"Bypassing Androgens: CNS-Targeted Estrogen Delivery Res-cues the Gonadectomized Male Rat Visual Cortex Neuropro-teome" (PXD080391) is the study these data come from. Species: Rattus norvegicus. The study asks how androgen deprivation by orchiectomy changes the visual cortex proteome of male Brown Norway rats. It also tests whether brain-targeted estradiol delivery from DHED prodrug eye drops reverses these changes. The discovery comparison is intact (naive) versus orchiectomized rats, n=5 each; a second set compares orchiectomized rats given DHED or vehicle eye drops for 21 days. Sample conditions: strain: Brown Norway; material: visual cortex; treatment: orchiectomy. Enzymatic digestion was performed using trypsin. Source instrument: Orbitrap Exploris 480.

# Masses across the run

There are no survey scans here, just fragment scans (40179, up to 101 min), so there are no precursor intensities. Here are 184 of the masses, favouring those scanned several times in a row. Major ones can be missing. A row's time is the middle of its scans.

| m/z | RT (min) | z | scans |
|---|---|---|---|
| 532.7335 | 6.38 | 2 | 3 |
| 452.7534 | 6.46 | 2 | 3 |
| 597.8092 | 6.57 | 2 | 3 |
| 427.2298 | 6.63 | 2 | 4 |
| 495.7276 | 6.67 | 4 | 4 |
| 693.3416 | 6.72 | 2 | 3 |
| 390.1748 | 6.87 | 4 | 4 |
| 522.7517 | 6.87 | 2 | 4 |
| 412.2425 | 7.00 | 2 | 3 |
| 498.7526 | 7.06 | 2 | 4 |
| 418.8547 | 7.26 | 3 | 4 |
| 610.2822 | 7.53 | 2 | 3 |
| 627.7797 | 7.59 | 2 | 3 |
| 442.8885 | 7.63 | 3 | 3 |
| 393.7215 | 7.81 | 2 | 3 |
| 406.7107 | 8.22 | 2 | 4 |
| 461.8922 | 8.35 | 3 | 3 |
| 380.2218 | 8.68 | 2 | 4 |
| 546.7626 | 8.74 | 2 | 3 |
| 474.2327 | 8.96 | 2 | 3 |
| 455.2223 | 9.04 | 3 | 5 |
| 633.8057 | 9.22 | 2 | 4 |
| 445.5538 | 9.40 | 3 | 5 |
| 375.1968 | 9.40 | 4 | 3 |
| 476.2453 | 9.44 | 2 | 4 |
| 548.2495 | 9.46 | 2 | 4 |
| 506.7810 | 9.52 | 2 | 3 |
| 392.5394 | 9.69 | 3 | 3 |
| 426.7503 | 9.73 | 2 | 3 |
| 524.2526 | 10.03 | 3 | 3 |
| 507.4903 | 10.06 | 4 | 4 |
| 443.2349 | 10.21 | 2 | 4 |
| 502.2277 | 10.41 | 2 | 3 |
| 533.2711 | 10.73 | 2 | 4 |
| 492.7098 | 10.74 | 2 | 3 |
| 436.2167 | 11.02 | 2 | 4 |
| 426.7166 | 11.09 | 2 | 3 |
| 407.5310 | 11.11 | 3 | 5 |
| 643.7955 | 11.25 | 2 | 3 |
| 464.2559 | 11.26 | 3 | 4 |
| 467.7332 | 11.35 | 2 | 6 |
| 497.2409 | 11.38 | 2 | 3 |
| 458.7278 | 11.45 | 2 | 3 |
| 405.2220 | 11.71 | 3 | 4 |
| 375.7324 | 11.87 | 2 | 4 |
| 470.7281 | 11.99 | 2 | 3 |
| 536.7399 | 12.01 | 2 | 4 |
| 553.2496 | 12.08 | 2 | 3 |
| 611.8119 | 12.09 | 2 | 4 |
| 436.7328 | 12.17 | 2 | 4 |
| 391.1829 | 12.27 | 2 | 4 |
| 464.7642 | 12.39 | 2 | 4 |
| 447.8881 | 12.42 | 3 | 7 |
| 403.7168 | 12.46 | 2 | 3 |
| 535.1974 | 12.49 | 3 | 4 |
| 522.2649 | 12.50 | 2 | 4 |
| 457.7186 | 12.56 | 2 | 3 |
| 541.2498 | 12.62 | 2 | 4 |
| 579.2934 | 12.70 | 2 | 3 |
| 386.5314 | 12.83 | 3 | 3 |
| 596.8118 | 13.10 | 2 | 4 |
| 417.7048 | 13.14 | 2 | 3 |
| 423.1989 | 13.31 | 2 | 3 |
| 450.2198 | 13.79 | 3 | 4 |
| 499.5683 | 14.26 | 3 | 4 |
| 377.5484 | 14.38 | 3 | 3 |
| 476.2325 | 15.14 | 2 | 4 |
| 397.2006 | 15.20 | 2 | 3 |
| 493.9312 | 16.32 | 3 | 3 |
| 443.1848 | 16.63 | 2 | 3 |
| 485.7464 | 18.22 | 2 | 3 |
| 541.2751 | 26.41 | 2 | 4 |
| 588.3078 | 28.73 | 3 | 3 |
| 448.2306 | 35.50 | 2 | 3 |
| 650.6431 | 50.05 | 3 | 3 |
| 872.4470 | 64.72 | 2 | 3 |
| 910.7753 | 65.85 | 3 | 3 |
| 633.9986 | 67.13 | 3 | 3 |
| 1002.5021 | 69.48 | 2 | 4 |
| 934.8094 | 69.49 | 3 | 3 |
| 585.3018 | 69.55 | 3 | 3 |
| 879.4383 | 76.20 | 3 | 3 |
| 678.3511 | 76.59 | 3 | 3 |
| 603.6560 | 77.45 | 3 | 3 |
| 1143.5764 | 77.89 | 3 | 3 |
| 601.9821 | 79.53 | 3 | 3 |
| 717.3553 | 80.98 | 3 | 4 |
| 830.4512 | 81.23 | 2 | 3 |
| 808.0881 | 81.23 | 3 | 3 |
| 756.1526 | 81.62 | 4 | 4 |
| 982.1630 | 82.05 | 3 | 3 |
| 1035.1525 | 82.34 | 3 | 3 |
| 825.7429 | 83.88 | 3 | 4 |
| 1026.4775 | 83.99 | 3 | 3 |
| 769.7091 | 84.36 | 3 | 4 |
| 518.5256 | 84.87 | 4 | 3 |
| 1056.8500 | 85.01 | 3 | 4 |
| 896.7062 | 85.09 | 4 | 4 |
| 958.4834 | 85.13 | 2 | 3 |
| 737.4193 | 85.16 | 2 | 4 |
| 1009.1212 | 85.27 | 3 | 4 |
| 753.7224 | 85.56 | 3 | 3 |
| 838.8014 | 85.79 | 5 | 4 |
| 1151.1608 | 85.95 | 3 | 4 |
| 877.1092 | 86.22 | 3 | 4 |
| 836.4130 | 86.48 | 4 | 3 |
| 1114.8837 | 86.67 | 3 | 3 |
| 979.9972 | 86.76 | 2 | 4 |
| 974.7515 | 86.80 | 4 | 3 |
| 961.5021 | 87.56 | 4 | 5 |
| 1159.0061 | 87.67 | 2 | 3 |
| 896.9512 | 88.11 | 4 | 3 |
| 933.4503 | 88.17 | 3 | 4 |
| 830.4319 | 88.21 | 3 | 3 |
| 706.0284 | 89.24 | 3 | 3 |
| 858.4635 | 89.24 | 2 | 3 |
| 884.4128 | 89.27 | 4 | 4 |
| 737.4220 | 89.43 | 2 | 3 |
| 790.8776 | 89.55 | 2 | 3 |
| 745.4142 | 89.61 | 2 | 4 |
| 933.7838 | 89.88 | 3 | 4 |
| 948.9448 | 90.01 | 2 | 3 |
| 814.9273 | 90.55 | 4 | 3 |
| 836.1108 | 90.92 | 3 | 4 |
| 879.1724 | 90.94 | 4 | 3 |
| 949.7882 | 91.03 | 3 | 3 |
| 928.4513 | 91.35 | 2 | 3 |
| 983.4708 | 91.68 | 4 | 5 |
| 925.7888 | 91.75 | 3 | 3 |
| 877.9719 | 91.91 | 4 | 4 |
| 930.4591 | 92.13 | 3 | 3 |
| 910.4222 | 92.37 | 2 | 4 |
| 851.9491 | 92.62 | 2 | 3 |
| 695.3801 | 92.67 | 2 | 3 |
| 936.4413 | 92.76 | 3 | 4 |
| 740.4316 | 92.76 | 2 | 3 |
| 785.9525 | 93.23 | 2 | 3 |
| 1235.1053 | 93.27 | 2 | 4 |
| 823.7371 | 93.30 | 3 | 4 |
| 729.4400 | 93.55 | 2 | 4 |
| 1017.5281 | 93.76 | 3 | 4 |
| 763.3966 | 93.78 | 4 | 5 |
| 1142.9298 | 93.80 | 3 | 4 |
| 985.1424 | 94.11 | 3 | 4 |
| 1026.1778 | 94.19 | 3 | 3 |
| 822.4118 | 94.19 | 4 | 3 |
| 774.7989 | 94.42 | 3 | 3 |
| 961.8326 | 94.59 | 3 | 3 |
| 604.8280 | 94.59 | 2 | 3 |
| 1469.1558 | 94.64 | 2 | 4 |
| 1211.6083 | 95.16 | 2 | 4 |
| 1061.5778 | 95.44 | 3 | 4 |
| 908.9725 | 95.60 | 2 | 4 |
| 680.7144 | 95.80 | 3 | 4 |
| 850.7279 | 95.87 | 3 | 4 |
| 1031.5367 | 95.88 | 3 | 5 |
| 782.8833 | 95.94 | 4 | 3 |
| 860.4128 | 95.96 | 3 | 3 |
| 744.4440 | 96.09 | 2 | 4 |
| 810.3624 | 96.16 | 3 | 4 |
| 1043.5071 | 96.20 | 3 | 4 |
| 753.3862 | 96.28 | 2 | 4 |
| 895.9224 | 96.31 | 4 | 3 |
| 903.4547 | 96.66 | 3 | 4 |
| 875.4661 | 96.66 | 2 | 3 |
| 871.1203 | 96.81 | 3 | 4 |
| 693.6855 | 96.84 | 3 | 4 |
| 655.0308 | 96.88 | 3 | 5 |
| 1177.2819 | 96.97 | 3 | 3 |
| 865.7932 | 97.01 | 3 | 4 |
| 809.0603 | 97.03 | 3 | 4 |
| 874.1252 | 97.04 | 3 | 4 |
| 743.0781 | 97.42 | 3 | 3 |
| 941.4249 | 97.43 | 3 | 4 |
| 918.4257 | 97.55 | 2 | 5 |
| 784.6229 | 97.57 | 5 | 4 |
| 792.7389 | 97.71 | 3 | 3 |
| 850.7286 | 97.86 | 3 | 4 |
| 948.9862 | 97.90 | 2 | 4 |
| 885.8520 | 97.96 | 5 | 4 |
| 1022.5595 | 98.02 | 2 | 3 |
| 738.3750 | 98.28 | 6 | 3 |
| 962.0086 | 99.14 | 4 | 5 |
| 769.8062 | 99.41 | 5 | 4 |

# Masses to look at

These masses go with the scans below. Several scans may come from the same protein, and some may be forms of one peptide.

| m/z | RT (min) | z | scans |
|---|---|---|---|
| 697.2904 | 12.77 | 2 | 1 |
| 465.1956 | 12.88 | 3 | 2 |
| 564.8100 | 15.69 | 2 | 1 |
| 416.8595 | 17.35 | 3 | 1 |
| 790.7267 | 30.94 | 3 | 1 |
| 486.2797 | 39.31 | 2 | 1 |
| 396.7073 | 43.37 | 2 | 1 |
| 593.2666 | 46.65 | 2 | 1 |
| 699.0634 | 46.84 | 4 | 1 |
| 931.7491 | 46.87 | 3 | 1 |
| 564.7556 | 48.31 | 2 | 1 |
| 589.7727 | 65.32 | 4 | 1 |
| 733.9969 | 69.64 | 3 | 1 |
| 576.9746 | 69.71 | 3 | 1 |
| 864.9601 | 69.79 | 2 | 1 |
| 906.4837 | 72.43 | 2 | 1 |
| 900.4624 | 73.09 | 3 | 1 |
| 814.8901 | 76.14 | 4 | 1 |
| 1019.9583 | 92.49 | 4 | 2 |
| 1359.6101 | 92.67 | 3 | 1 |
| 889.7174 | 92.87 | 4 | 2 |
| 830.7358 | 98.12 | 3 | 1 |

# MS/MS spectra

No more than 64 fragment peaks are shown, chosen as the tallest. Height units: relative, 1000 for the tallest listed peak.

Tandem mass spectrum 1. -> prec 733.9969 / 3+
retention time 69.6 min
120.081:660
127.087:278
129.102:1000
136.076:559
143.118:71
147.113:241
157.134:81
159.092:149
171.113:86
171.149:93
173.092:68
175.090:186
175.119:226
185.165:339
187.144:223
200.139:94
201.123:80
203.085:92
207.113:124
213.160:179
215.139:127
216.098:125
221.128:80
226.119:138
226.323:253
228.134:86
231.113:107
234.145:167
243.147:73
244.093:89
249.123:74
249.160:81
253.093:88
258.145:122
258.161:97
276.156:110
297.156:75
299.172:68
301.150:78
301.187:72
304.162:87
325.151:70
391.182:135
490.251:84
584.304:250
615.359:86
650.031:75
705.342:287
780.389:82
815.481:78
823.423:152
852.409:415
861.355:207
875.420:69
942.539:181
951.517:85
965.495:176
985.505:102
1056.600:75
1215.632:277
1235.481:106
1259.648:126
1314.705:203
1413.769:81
Fragment matches: y1 at 147.113; y2 at 276.156; y3 at 391.182; y4 at 490.251; y6 at 705.342; y7 at 852.409; y8 at 965.495; b2 at 253.093; b7 at 861.355; b10 at 1235.481; y1-H2O at 129.102; y2-H2O at 258.145; F immonium at 120.081; Y immonium at 136.076
Interpretation: HDKYMADMNELFSQVDEK
Match probability: 99%
Not ruled out: none close

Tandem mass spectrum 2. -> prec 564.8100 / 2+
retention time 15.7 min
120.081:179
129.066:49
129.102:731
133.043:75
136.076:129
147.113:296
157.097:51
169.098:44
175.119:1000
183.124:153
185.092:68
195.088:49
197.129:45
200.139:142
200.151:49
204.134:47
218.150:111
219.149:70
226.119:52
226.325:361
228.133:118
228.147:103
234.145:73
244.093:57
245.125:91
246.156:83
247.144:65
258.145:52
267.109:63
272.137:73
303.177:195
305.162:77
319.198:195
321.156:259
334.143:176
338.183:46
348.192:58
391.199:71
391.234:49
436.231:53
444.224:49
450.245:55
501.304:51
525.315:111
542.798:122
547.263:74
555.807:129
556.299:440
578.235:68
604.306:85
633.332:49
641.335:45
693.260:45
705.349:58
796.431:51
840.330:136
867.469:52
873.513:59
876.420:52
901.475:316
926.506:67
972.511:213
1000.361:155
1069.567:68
Fragment matches: y1 at 175.119; y6 at 604.306; y7 at 705.349; y9 at 901.475; y10 at 972.511; b2 at 228.147; b5 at 525.315; b8 at 796.431; b9 at 867.469; y2-NH3 at 245.125; b6-NH3^2+ at 303.177; a2 at 200.151; parent-H2O^2+ at 555.807; parent-NH3^2+ at 556.299
Interpretation: RAPVTPSSASR
Match probability: 99%
Not ruled out: none close

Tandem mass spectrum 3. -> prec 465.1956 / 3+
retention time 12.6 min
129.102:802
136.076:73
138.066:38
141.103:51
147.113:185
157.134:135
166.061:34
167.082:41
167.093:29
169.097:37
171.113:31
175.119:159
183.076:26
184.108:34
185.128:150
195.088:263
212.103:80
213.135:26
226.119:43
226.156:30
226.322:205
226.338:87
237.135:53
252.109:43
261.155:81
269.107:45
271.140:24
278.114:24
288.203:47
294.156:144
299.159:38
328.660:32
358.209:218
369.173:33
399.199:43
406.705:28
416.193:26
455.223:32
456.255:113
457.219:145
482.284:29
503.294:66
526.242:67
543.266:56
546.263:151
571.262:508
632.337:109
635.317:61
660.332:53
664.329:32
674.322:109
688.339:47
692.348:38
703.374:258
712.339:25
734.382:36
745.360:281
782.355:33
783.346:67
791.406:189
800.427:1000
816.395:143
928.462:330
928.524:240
Fragment matches: y1 at 175.119; y2 at 288.203; y3^2+ at 213.135; y4 at 482.284; y5^2+ at 299.159; y6 at 712.339; b2 at 252.109
Interpretation: NHEGDEDDGHIR
Match probability: 90%
Not ruled out: none close
Further peaks fit a co-eluting peptide: HGVYNPNK/2 at m/z 464.74, with y1 at 147.113; b2 at 195.088; y2 at 261.155; b3 at 294.156; y3 at 358.209; b4 at 457.219; b5 at 571.262; y5 at 635.317; y6 at 734.382; b7 at 782.355; y7 at 791.406

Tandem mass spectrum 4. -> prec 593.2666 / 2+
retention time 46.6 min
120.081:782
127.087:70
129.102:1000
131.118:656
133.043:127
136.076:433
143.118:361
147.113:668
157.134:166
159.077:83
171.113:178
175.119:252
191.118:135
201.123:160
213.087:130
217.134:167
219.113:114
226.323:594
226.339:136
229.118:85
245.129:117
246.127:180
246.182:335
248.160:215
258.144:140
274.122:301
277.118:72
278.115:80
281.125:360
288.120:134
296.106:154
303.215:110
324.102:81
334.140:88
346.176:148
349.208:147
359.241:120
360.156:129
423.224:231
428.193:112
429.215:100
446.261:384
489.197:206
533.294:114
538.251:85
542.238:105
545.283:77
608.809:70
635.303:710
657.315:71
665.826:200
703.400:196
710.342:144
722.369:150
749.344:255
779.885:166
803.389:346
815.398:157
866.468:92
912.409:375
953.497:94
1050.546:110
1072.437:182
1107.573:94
Fragment matches: y1 at 147.113; y3 at 423.224; y4 at 538.251; y5 at 635.303; y6 at 749.344; y7 at 912.409; y8 at 1072.437; b2 at 274.122; y1-H2O at 129.102; y2-H2O at 258.144; a2 at 246.127; PDF internal at 360.156; PDFE internal at 489.197; F immonium at 120.081; C(cam) immonium at 133.043; Y immonium at 136.076
Interpretation: LC[Carbamidomethyl]YNPDFEK
Match probability: 99%
Not ruled out: none close

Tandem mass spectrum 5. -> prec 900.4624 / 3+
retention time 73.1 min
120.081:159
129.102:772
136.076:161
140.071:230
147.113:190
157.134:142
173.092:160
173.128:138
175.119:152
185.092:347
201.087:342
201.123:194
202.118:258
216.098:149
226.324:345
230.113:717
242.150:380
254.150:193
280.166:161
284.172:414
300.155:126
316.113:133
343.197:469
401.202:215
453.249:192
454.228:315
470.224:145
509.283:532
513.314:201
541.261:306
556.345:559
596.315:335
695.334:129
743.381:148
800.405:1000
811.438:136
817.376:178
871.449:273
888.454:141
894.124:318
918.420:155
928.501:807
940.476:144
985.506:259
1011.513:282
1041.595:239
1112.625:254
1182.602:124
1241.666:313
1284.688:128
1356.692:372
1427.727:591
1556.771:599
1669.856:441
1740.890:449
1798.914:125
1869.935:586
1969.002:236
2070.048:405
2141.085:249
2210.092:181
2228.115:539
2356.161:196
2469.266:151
Fragment matches: no ion series assigned
Interpretation: no peptide assigned

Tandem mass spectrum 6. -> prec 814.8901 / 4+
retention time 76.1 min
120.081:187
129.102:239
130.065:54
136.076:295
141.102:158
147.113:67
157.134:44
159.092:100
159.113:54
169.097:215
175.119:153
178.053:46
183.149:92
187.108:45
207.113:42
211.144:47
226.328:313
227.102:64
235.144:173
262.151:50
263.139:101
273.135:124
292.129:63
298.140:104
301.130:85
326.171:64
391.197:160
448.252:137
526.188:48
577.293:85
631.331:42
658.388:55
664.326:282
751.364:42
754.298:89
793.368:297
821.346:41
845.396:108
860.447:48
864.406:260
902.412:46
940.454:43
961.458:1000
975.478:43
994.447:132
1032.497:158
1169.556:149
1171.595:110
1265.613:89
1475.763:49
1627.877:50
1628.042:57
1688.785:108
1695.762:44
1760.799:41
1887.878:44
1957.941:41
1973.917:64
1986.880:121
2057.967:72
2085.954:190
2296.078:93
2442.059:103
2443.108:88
Fragment matches: y1 at 175.119; y2 at 262.151; y4 at 448.252; y5 at 577.293; y6 at 664.326; y7 at 793.368; y8 at 864.406; y9 at 961.458; y11 at 1171.595; b2 at 263.139; b3 at 391.197; b6 at 821.346; b14 at 1760.799; b16 at 1986.880; b17 at 2085.954; b19 at 2296.078; a2 at 235.144; a17 at 2057.967; PA-CO internal at 141.102; SV-CO internal at 159.113; PA internal at 169.097; PI-CO internal at 183.149; SV internal at 187.108; PI internal at 211.144; PE internal at 227.102; YQ internal at 292.129; PAE internal at 298.140; PEV internal at 326.171; F immonium at 120.081; Y immonium at 136.076; W immonium at 159.092
Interpretation: VYQWEDPDSKLFDHPEVPIPAESESVSR
Match probability: 99%
Not ruled out: none close

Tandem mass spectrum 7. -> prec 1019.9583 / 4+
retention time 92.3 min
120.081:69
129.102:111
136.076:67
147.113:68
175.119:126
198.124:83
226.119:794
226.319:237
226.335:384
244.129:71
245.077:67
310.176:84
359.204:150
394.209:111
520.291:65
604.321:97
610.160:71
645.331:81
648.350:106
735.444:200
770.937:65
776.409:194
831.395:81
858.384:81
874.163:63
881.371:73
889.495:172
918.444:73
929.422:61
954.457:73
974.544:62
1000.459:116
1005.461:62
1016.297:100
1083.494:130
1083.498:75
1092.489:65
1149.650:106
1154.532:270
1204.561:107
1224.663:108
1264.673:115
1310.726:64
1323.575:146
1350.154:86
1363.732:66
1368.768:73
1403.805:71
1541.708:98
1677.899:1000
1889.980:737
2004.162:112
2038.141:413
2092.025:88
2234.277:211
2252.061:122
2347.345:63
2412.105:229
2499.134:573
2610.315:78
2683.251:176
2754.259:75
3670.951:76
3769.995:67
Fragment matches: y1 at 175.119; y3 at 359.204; y6 at 645.331; y8 at 831.395; y10 at 1005.461; y11 at 1092.489; y14 at 1323.575; b7 at 881.371; b25 at 2754.259; F immonium at 120.081; Y immonium at 136.076
Interpretation: MYTDIQEPMLNAAQEQFGGNPFATVGSSSSSGEGTQPSR
Match probability: 60%
Not ruled out: none close
Further peaks fit a co-eluting peptide: KDGSASGTTLLEALDC[Carbamidomethyl]ILPPTRPTDKPLRLPLQDVYK/4 at m/z 1020.56, with y1 at 147.113; b2 at 244.129; y2 at 310.176; y19 at 2234.277; y20 at 2347.345; b25 at 2610.315; b34 at 3670.951; b35 at 3769.995

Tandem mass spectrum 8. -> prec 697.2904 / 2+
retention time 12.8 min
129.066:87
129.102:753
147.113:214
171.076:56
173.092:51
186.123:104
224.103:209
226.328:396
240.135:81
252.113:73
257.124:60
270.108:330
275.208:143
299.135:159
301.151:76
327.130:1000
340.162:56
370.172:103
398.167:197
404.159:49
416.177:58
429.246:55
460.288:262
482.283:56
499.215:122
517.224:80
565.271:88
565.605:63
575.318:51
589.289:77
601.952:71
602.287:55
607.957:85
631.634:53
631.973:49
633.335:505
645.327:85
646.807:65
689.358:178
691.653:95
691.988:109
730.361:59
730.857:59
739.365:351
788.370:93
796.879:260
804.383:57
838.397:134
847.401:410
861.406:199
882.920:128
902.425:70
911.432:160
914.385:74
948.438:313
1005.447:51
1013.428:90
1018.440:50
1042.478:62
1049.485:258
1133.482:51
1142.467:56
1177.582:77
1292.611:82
Fragment matches: y4 at 482.283; y9 at 1013.428; y10 at 1142.467; b2 at 252.113
Interpretation: NHEGDEDDGHIR
Match probability: 90%
Not ruled out: none close

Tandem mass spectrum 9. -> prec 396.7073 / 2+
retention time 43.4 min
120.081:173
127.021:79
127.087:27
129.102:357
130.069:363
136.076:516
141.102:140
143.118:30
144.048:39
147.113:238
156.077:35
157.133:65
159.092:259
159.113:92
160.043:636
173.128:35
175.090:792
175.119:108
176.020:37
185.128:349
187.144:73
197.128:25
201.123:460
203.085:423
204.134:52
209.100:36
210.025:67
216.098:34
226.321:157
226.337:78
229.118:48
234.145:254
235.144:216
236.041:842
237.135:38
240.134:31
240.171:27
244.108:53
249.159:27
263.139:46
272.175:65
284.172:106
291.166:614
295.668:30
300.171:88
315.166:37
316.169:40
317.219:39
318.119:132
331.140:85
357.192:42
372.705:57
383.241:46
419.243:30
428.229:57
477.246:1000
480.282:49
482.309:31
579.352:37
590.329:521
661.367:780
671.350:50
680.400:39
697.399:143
Fragment matches: y1 at 147.113; y2 at 234.145; y3 at 291.166; y4 at 477.246; y5 at 590.329; y5^2+ at 295.668; y6 at 661.367; b2 at 203.085; b3 at 316.169; y1-H2O at 129.102; a2 at 175.090; AI-CO internal at 157.133; AI internal at 185.128; WG internal at 244.108; IW-CO internal at 272.175; IW internal at 300.171; WGS internal at 331.140; IWG internal at 357.192; AIWG internal at 428.229; W immonium at 159.092
Interpretation: MAIWGSK
Match probability: 99%
Not ruled out: none close

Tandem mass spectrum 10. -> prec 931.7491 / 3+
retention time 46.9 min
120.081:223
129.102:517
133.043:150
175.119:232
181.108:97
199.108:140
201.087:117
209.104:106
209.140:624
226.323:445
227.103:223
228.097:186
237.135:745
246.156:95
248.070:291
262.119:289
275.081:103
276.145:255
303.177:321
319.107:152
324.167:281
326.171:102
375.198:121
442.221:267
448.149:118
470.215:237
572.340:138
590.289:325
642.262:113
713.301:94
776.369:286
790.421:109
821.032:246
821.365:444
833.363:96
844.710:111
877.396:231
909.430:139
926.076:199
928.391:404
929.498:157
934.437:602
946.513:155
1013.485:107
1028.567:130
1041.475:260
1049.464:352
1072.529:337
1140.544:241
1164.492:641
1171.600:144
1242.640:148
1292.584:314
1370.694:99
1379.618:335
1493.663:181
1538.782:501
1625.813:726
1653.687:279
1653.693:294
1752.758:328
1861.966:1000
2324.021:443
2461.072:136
Fragment matches: y1 at 175.119; y2 at 303.177; y5 at 590.289; y6 at 776.369; y8 at 934.437; y9 at 1049.464; y10 at 1164.492; y11 at 1292.584; y12 at 1379.618; y13 at 1493.663; y14 at 1653.693; y15 at 1752.758; y21 at 2324.021; y22 at 2461.072; y22^3+ at 821.032; y23^3+ at 844.710; b2 at 262.119; b4 at 470.215; b6 at 642.262; b7 at 713.301; b9 at 928.391; b10 at 1041.475; b11 at 1140.544; a4 at 442.221; a10 at 1013.485; parent-NH3^3+ at 926.076; F immonium at 120.081; C(cam) immonium at 133.043; y22^3+ isotope at 821.365
Interpretation: FNAHGDANTIVC[Carbamidomethyl]NSKDDGTWGTEQR
Match probability: 99%
Not ruled out: none close
Further peaks fit a co-eluting peptide: HVSPAGAAVGVPLSEDEAR/2 at m/z 931.47, with b2 at 237.135; y2 at 246.156; b3 at 324.167; y3 at 375.198; b9 at 790.421; b11 at 946.513; y10 at 1072.529; y11 at 1171.600; y12 at 1242.640; y14 at 1370.694; y16 at 1538.782; y17 at 1625.813

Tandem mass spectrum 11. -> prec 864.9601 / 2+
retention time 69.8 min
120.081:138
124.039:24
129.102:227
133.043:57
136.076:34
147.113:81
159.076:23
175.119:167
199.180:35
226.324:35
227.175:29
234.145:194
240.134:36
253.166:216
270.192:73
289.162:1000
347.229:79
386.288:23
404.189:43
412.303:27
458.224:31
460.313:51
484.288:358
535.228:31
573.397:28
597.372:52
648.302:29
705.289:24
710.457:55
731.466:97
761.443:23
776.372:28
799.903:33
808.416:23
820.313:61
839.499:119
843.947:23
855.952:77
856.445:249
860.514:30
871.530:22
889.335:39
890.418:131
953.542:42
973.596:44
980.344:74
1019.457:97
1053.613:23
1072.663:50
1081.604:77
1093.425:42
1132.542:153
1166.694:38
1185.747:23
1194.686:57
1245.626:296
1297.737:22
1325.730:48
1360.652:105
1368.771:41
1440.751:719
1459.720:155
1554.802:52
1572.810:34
Fragment matches: y1 at 175.119; y2 at 289.162; y3 at 404.189; y4 at 535.228; y6 at 776.372; y7 at 890.418; y8 at 1019.457; y9 at 1132.542; y10 at 1245.626; y11 at 1360.652; y12 at 1459.720; y13^2+ at 808.416; b2 at 270.192; b4 at 484.288; b5 at 597.372; b6 at 710.457; b7 at 839.499; b8 at 953.542; b9 at 1081.604; b10 at 1194.686; b11 at 1325.730; b12 at 1440.751; b13 at 1554.802; y13-NH3^2+ at 799.903; b2-NH3 at 253.166; a9 at 1053.613; a10 at 1166.694; a11 at 1297.737; parent-H2O^2+ at 855.952; parent-NH3^2+ at 856.445; IL-CO internal at 199.180; IL internal at 227.175
Interpretation: IRVDILENQLMDNR
Match probability: 99%
Not ruled out: none close
Further peaks fit a co-eluting peptide: KEAESC[Carbamidomethyl]DC[Carbamidomethyl]LQGFQLTHSLGGGTGSGM[Oxidation]GTLLISK/4 at m/z 864.67, with y1 at 147.113; y2 at 234.145; y3 at 347.229; b4 at 458.224; y4 at 460.313; y5 at 573.397; b6 at 705.289; y7 at 731.466; b7 at 820.313; b8 at 980.344; b9 at 1093.425

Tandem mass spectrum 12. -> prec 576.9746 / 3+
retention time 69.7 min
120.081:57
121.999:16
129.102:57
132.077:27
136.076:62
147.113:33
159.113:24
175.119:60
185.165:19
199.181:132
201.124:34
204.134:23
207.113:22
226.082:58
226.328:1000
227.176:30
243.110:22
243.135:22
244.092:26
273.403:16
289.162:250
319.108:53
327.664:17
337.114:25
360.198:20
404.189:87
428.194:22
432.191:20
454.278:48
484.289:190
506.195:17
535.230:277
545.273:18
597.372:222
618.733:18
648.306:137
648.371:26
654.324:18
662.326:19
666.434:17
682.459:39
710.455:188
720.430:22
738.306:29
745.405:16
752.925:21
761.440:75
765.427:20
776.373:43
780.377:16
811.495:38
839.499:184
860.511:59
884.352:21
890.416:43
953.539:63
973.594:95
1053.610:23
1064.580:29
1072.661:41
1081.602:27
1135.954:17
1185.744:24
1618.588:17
Same neutral mass as scan 11, at another charge and at about the same time. Shared peaks include scan 11's b8, b9, y1, y2, y3, y4, y6 and y7.
Fragment matches: y1 at 175.119; y2 at 289.162; y3 at 404.189; y4 at 535.230; y6 at 776.373; y7 at 890.416; b4 at 484.289; b5 at 597.372; b6 at 710.455; b7 at 839.499; b8 at 953.539; b9 at 1081.602; b9-NH3 at 1064.580; a6 at 682.459; a9 at 1053.610; IL-CO internal at 199.181; EN-H2O internal at 226.082; IL internal at 227.176; NQ internal at 243.110; LE internal at 243.135; EN internal at 244.092
Interpretation: IRVDILENQLMDNR
Match probability: 99%
Not ruled out: none close

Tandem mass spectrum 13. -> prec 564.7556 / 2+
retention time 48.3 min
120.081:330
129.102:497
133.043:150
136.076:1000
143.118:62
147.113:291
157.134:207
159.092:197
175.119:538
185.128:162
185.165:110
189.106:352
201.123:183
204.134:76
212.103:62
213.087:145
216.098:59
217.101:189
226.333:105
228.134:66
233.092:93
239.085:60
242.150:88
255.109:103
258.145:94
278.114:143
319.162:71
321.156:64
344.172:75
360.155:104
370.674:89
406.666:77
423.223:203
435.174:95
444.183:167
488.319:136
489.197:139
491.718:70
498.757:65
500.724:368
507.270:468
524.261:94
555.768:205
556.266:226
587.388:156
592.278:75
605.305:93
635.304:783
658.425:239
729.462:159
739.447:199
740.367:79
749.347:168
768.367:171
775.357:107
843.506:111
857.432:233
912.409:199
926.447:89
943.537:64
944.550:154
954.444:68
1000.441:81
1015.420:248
Relative to scan 4, this peptide measures about 57.02 Da lighter. Recurring here: scan 4's y1, y3, y5, y6 and y7. Shifted by that mass: that scan's b2 to 217.101, y8 to 1015.420.
Fragment matches: y1 at 147.113; y3 at 423.223; y5 at 635.304; y6 at 749.347; y7 at 912.409; y8 at 1015.420; b2 at 217.101; y1-H2O at 129.102; y2-H2O at 258.145; a2 at 189.106; PDF internal at 360.155; PDFE internal at 489.197; F immonium at 120.081; Y immonium at 136.076
Interpretation: LCYNPDFEK
Match probability: 99%
Not ruled out: none close

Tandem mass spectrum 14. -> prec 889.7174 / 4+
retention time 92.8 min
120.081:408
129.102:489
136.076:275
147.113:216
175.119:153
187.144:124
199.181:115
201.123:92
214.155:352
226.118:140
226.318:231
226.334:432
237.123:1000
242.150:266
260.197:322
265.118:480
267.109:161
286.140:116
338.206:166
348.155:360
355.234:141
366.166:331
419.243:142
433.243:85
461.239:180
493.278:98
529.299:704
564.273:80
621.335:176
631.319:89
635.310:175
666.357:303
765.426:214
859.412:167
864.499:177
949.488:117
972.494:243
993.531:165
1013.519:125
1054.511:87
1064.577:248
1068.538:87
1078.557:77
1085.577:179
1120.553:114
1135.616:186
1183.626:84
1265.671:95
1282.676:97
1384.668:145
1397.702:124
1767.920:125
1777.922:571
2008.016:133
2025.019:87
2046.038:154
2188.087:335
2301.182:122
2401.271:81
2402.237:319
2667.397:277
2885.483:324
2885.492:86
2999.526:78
Fragment matches: y1 at 175.119; y3 at 419.243; y5 at 631.319; y7 at 859.412; y8 at 972.494; y9 at 1085.577; y20 at 2401.271; y24 at 2885.483; y25 at 2999.526; b2 at 242.150; b3 at 355.234; b3-NH3 at 338.206; a2 at 214.155
Interpretation: QLIMANPQMQQLIQRNPEISHLLNNPDIMR
Match probability: 90%
Not ruled out: none close

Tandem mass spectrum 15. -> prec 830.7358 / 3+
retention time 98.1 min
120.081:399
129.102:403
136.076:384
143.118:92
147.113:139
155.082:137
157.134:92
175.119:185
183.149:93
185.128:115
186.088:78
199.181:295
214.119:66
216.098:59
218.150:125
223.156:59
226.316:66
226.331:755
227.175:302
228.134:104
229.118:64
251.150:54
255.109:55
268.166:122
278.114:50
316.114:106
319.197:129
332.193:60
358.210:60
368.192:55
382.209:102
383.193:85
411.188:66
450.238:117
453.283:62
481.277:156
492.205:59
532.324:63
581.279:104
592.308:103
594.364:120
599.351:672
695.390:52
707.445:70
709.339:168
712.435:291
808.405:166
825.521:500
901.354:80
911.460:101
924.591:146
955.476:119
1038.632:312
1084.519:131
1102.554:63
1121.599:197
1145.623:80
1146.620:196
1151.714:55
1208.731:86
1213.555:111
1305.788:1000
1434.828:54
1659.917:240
Fragment matches: y1 at 175.119; y4 at 532.324; y5 at 695.390; y7 at 911.460; y9 at 1121.599; b2 at 216.098; b4 at 492.205; F immonium at 120.081; Y immonium at 136.076
Interpretation: NTFEVFPMTSSGAPISEYPFIR
Match probability: 90%
Not ruled out: none close
Further peaks fit a co-eluting peptide: ILEPGLNVLIPVLDR/2 at m/z 831.00, with b2 at 227.175; y5 at 599.351; y6 at 712.435; y7 at 825.521; y8 at 924.591; y9 at 1038.632; y10 at 1151.714; y11 at 1208.731; y12 at 1305.788; y13 at 1434.828

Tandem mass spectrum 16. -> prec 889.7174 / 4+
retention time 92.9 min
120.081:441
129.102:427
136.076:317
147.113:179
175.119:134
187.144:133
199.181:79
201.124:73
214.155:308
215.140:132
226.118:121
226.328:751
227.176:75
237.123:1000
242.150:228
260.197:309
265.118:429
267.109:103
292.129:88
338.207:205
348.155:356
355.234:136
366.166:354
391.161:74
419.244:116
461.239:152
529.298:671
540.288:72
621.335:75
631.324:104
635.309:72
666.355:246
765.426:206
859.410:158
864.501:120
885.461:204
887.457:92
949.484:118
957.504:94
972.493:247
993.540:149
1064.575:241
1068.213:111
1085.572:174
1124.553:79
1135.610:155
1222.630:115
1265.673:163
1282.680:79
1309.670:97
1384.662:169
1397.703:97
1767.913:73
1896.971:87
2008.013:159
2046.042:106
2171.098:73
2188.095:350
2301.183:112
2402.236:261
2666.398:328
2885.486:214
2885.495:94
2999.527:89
Same precursor as scan 14 and at about the same time. The peaks in common include scan 14's y1, y3, y5, y7, y8, y9, y24 and y25.
Fragment matches: y1 at 175.119; y3 at 419.244; y5 at 631.324; y7 at 859.410; y8 at 972.493; y9 at 1085.572; y10 at 1222.630; y11 at 1309.670; y22^3+ at 887.457; y24 at 2885.486; y25 at 2999.527; b2 at 242.150; b3 at 355.234; b3-NH3 at 338.207; b5-NH3 at 540.288; a2 at 214.155; parent-NH3^4+ at 885.461
Interpretation: QLIMANPQMQQLIQRNPEISHLLNNPDIMR
Match probability: 90%
Not ruled out: none close

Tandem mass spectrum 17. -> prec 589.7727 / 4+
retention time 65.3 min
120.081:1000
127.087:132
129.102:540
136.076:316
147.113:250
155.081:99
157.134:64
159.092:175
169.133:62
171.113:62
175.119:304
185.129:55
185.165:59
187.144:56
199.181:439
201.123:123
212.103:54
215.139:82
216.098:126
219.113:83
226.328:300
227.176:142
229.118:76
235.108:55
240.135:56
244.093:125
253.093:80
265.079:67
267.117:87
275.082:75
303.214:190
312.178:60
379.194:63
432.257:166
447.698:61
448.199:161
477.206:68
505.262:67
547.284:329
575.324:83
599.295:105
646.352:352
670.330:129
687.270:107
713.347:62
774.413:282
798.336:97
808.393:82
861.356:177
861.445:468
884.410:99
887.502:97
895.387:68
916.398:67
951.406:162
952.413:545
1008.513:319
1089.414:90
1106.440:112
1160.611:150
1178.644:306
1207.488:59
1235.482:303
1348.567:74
Compared with scan 1, this peptide measures about 156.09 Da heavier. The peaks in common include that scan's b2, b7 and b10. Shifted by that mass: scan 1's y1 to 303.214 (y2 here), y2 to 432.257 (y3 here), y3 to 547.284 (y4 here), y4 to 646.352 (y5 here), y6 to 861.445 (y7 here).
Fragment matches: y1 at 175.119; y2 at 303.214; y3 at 432.257; y4 at 547.284; y5 at 646.352; y6 at 774.413; y7 at 861.445; y8 at 1008.513; b2 at 253.093; b7 at 861.356; b9 at 1106.440; b10 at 1235.482; b11 at 1348.567; y6-NH3^2+ at 379.194; b9-NH3 at 1089.414; a10 at 1207.488; SQ internal at 216.098; FS internal at 235.108; NE internal at 244.093; F immonium at 120.081; Y immonium at 136.076
Interpretation: HDKYMADMNELFSQVDEKR
Match probability: 99%
Not ruled out: none close

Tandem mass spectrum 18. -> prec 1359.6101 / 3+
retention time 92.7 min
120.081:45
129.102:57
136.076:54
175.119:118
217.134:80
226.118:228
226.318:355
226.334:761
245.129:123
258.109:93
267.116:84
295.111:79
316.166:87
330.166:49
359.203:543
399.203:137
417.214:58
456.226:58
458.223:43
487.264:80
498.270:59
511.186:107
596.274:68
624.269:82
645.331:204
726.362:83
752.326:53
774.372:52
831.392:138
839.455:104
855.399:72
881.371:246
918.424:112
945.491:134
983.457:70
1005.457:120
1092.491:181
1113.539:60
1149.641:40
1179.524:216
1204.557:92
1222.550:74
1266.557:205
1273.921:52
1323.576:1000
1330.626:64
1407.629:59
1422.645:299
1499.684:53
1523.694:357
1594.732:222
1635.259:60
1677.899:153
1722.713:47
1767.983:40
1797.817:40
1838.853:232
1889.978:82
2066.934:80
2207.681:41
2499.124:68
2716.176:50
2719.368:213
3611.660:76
Fragment matches: y1 at 175.119; y3 at 359.203; y4 at 487.264; y6 at 645.331; y7 at 774.372; y8 at 831.392; y9 at 918.424; y10 at 1005.457; y11 at 1092.491; y12 at 1179.524; y13 at 1266.557; y14 at 1323.576; y15 at 1422.645; y16 at 1523.694; y17 at 1594.732; y19 at 1838.853; y22 at 2066.934; b2 at 295.111; b4 at 511.186; b5 at 624.269; b6 at 752.326; b7 at 881.371; b10 at 1222.550; b12 at 1407.629; a2 at 267.116; a5 at 596.274; PF-CO internal at 217.134; QP internal at 226.118; PF internal at 245.129; QE internal at 258.109; PFA internal at 316.166; TDI internal at 330.166; PFAT internal at 417.214; PMLN internal at 456.226; TDIQ internal at 458.223; F immonium at 120.081; Y immonium at 136.076
Interpretation: MYTDIQEPMLNAAQEQFGGNPFATVGSSSSSGEGTQPSR
Match probability: 99%
Not ruled out: none close

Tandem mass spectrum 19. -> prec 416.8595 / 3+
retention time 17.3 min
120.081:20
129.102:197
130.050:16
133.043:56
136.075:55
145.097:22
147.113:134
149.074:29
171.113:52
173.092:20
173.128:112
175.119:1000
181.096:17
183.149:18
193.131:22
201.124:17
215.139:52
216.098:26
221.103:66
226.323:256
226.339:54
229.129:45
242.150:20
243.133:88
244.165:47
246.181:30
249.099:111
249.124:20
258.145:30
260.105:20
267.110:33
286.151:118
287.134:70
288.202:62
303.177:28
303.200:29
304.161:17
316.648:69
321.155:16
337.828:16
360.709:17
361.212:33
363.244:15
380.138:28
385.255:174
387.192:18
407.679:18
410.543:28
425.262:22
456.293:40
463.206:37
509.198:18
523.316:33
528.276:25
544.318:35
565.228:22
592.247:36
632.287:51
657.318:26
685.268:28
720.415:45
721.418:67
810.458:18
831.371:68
Fragment matches: y1 at 175.119; y2 at 303.177; y3 at 463.206; y4 at 592.247; b2 at 286.151; b4 at 528.276; b5 at 657.318; a3 at 387.192; C(cam) immonium at 133.043
Interpretation: ERELEEC[Carbamidomethyl]QR
Match probability: 99%
Not ruled out: none close

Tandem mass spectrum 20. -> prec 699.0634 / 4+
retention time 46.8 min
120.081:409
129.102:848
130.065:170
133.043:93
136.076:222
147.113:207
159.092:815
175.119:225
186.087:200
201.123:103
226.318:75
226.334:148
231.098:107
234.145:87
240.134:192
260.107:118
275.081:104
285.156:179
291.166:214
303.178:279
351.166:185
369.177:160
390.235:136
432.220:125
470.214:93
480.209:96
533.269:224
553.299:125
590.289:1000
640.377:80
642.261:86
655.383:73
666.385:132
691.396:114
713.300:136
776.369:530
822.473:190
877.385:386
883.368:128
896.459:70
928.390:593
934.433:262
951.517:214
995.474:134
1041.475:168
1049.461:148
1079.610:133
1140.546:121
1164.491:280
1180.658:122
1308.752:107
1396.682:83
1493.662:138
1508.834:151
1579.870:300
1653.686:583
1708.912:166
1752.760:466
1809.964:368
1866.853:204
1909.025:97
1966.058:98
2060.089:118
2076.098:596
Same neutral mass as scan 10, in a different charge state and at about the same time. Recurring here: that scan's y5, y6, y8, y9, y10, y13, y14 and y15.
Fragment matches: y1 at 175.119; y2 at 303.178; y3 at 432.220; y4 at 533.269; y5 at 590.289; y6 at 776.369; y8 at 934.433; y9 at 1049.461; y10 at 1164.491; y13 at 1493.662; y14 at 1653.686; y15 at 1752.760; b4 at 470.214; b6 at 642.261; b7 at 713.300; b9 at 928.390; b10 at 1041.475; b11 at 1140.546; TE internal at 231.098; VC[Carbamidomethyl] internal at 260.107; C[Carbamidomethyl]N internal at 275.081; F immonium at 120.081; C(cam) immonium at 133.043; W immonium at 159.092
Interpretation: FNAHGDANTIVC[Carbamidomethyl]NSKDDGTWGTEQR
Match probability: 99%
Not ruled out: none close
Further peaks fit a co-eluting peptide: QGVTEAAEKTKEGVLYVGSK/3 at m/z 698.71, with y1 at 147.113; b2 at 186.087; y2 at 234.145; b3 at 285.156; y3 at 291.166; y4 at 390.235; y5 at 553.299; y6 at 666.385; y8 at 822.473; y9 at 951.517; y10 at 1079.610; y11 at 1180.658; y12 at 1308.752; y14 at 1508.834; y15 at 1579.870; y16 at 1708.912; y17 at 1809.964; y18 at 1909.025; y19 at 1966.058

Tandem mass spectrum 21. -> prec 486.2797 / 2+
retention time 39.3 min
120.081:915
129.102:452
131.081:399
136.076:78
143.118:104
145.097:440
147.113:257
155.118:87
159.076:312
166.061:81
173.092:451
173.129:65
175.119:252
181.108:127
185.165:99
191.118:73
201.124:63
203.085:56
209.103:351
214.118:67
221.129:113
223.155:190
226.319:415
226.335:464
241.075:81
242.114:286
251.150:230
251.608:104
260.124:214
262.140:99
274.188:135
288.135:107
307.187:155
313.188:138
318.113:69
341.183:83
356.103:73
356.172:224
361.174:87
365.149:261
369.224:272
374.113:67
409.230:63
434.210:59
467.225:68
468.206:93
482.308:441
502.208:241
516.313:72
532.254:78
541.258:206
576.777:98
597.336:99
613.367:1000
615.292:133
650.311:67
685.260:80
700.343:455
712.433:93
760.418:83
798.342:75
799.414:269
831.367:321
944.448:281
Fragment matches: y1 at 175.119; y2 at 274.188; y4 at 516.313; y5 at 613.367; y5^2+ at 307.187; y6 at 712.433; b2 at 159.076; b3 at 260.124; b3-H2O at 242.114; b4-H2O at 341.183; a2 at 131.081
Interpretation: TGTVPLEVR
Match probability: 99%
Not ruled out: none close

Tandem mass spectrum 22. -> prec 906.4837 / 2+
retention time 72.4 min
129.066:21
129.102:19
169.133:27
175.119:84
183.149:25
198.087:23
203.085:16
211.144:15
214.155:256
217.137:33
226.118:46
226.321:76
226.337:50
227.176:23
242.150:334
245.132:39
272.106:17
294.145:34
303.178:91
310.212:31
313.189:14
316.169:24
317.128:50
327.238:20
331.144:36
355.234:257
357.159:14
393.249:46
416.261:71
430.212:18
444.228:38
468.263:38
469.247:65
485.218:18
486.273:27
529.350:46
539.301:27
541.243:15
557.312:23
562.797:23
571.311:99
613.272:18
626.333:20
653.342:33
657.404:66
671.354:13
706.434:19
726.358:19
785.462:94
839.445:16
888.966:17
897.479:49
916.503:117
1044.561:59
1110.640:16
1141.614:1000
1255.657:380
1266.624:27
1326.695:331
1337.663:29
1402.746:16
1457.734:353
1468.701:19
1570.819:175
Compared with scan 14, the neutral mass is about 1743.89 Da lighter. The peaks in common include scan 14's b2, b3 and y1. Moved by the same mass: that scan's y24 to 1141.614 (y9 here), y25 to 1255.657 (y10 here).
Fragment matches: y1 at 175.119; y2 at 303.178; y3 at 416.261; y4 at 529.350; y5 at 657.404; y6 at 785.462; y7 at 916.503; y8 at 1044.561; y9 at 1141.614; y9^2+ at 571.311; y10 at 1255.657; y11 at 1326.695; y12 at 1457.734; y13 at 1570.819; b2 at 242.150; b3 at 355.234; b4 at 486.273; b5 at 557.312; b6 at 671.354; y9-NH3^2+ at 562.797; b4-H2O at 468.263; b4-NH3 at 469.247; b5-H2O at 539.301; b6-H2O at 653.342; a2 at 214.155; a3 at 327.238; parent-H2O^2+ at 897.479; MA internal at 203.085; IM-CO internal at 217.137; PQ internal at 226.118; LI internal at 227.176; IM internal at 245.132; IMA internal at 316.169; MAN internal at 317.128; PQM internal at 357.159; IMAN internal at 430.212; PQMQ internal at 485.218; PQMQQ internal at 613.272; PQMQQL internal at 726.358
Interpretation: QLIMANPQMQQLIQR
Match probability: 99%
Not ruled out: none close

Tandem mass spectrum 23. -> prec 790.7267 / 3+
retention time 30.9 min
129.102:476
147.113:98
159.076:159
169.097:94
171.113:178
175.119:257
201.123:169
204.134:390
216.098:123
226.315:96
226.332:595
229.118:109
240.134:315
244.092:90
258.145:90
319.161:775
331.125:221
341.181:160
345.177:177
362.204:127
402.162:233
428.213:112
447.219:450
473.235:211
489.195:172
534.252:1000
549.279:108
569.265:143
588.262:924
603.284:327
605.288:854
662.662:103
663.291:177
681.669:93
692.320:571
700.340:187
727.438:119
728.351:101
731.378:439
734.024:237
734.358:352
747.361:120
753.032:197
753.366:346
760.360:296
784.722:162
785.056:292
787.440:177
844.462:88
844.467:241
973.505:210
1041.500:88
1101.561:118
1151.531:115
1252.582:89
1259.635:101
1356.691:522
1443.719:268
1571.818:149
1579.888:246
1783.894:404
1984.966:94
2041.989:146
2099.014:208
Fragment matches: y1 at 175.119; y5 at 603.284; y6 at 731.378; y7 at 844.462; y8 at 973.505; y9 at 1101.561; y11 at 1259.635; y12 at 1356.691; y13 at 1443.719; y14 at 1571.818; y16 at 1783.894; y19 at 1984.966; y20 at 2041.989; y21 at 2099.014; y21^3+ at 700.340; y22^3+ at 734.024; y23^3+ at 753.032; b2 at 171.113; b22^2+ at 1041.500; b8-H2O at 569.265; b15-NH3 at 1252.582; parent-H2O^3+ at 784.722; parent-NH3^3+ at 785.056; GTG internal at 216.098; PDK internal at 341.181; SPDK internal at 428.213; y22^3+ isotope at 734.358; y23^3+ isotope at 753.366
Interpretation: LGTGGGGSPDKSPSAQELKEQGNR
Match probability: 99%
Not ruled out: none close

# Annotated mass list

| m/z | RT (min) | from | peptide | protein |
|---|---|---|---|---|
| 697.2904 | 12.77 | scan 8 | NHEGDEDDGHIR | Stub1 |
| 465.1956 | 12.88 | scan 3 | NHEGDEDDGHIR | Stub1 |
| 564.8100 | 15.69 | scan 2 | RAPVTPSSASR | Dip2c |
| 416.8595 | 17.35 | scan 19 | ERELEEC[Carbamidomethyl]QR | Stub1 |
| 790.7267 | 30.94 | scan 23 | LGTGGGGSPDKSPSAQELKEQGNR | Stub1 |
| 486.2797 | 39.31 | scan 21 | TGTVPLEVR | Fasn |
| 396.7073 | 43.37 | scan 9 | MAIWGSK | Gstm7 |
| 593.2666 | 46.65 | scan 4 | LC[Carbamidomethyl]YNPDFEK | Gstm7 (or a close relative) |
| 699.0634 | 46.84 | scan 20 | FNAHGDANTIVC[Carbamidomethyl]NSKDDGTWGTEQR | Lgals1 |
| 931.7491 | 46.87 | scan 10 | FNAHGDANTIVC[Carbamidomethyl]NSKDDGTWGTEQR | Lgals1 |
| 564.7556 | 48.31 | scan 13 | LCYNPDFEK | Gstm7 (or a close relative) |
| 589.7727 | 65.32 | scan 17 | HDKYMADMNELFSQVDEKR | Stub1 |
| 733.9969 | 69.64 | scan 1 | HDKYMADMNELFSQVDEK | Stub1 |
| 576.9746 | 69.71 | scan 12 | IRVDILENQLMDNR | Gstm7 |
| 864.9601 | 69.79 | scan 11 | IRVDILENQLMDNR | Gstm7 |
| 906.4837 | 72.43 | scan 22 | QLIMANPQMQQLIQR | Ubqln2 |
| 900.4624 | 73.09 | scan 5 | unlabelled | - |
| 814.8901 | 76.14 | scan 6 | VYQWEDPDSKLFDHPEVPIPAESESVSR | Fasn |
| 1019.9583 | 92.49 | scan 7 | MYTDIQEPMLNAAQEQFGGNPFATVGSSSSSGEGTQPSR (uncertain) | Ubqln2, if the peptide is right |
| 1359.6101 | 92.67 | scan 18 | MYTDIQEPMLNAAQEQFGGNPFATVGSSSSSGEGTQPSR | Ubqln2 |
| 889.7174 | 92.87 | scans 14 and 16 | QLIMANPQMQQLIQRNPEISHLLNNPDIMR | Ubqln2 |
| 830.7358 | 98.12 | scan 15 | NTFEVFPMTSSGAPISEYPFIR | Dip2c |

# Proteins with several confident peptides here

- Scans 1, 3, 8, 17, 19 and 23: 5 peptides of E3 ubiquitin-protein ligase CHIP (Stub1, A6HD62). These scans cover residues 13-36, 175-195 and 205-223 of its 304 residues.
- Scans 2 and 15: 2 peptides of Disco-interacting protein 2 homolog C (Dip2c, D3ZZB0). These scans cover residues 119-129 and 809-830 of its 1616 residues.
- Scans 4, 9, 11, 12 and 13: 3 peptides of Glutathione S-transferase Mu 7 (Gstm7, P08009). These scans cover residues 95-108, 114-122 and 212-218 of its 218 residues. 1 of the peptides could also come from a close relative.
- Scans 6 and 21: 2 peptides of Fatty acid synthase (Fasn, P12785). These scans cover residues 928-936 and 958-985 of its 2505 residues.
- Scans 14, 16, 18 and 22: 3 peptides of Ubiquilin 2 (Ubqln2, D4AA63). These scans cover residues 215-244 and 283-321 of its 638 residues. Scan 7 may belong here too.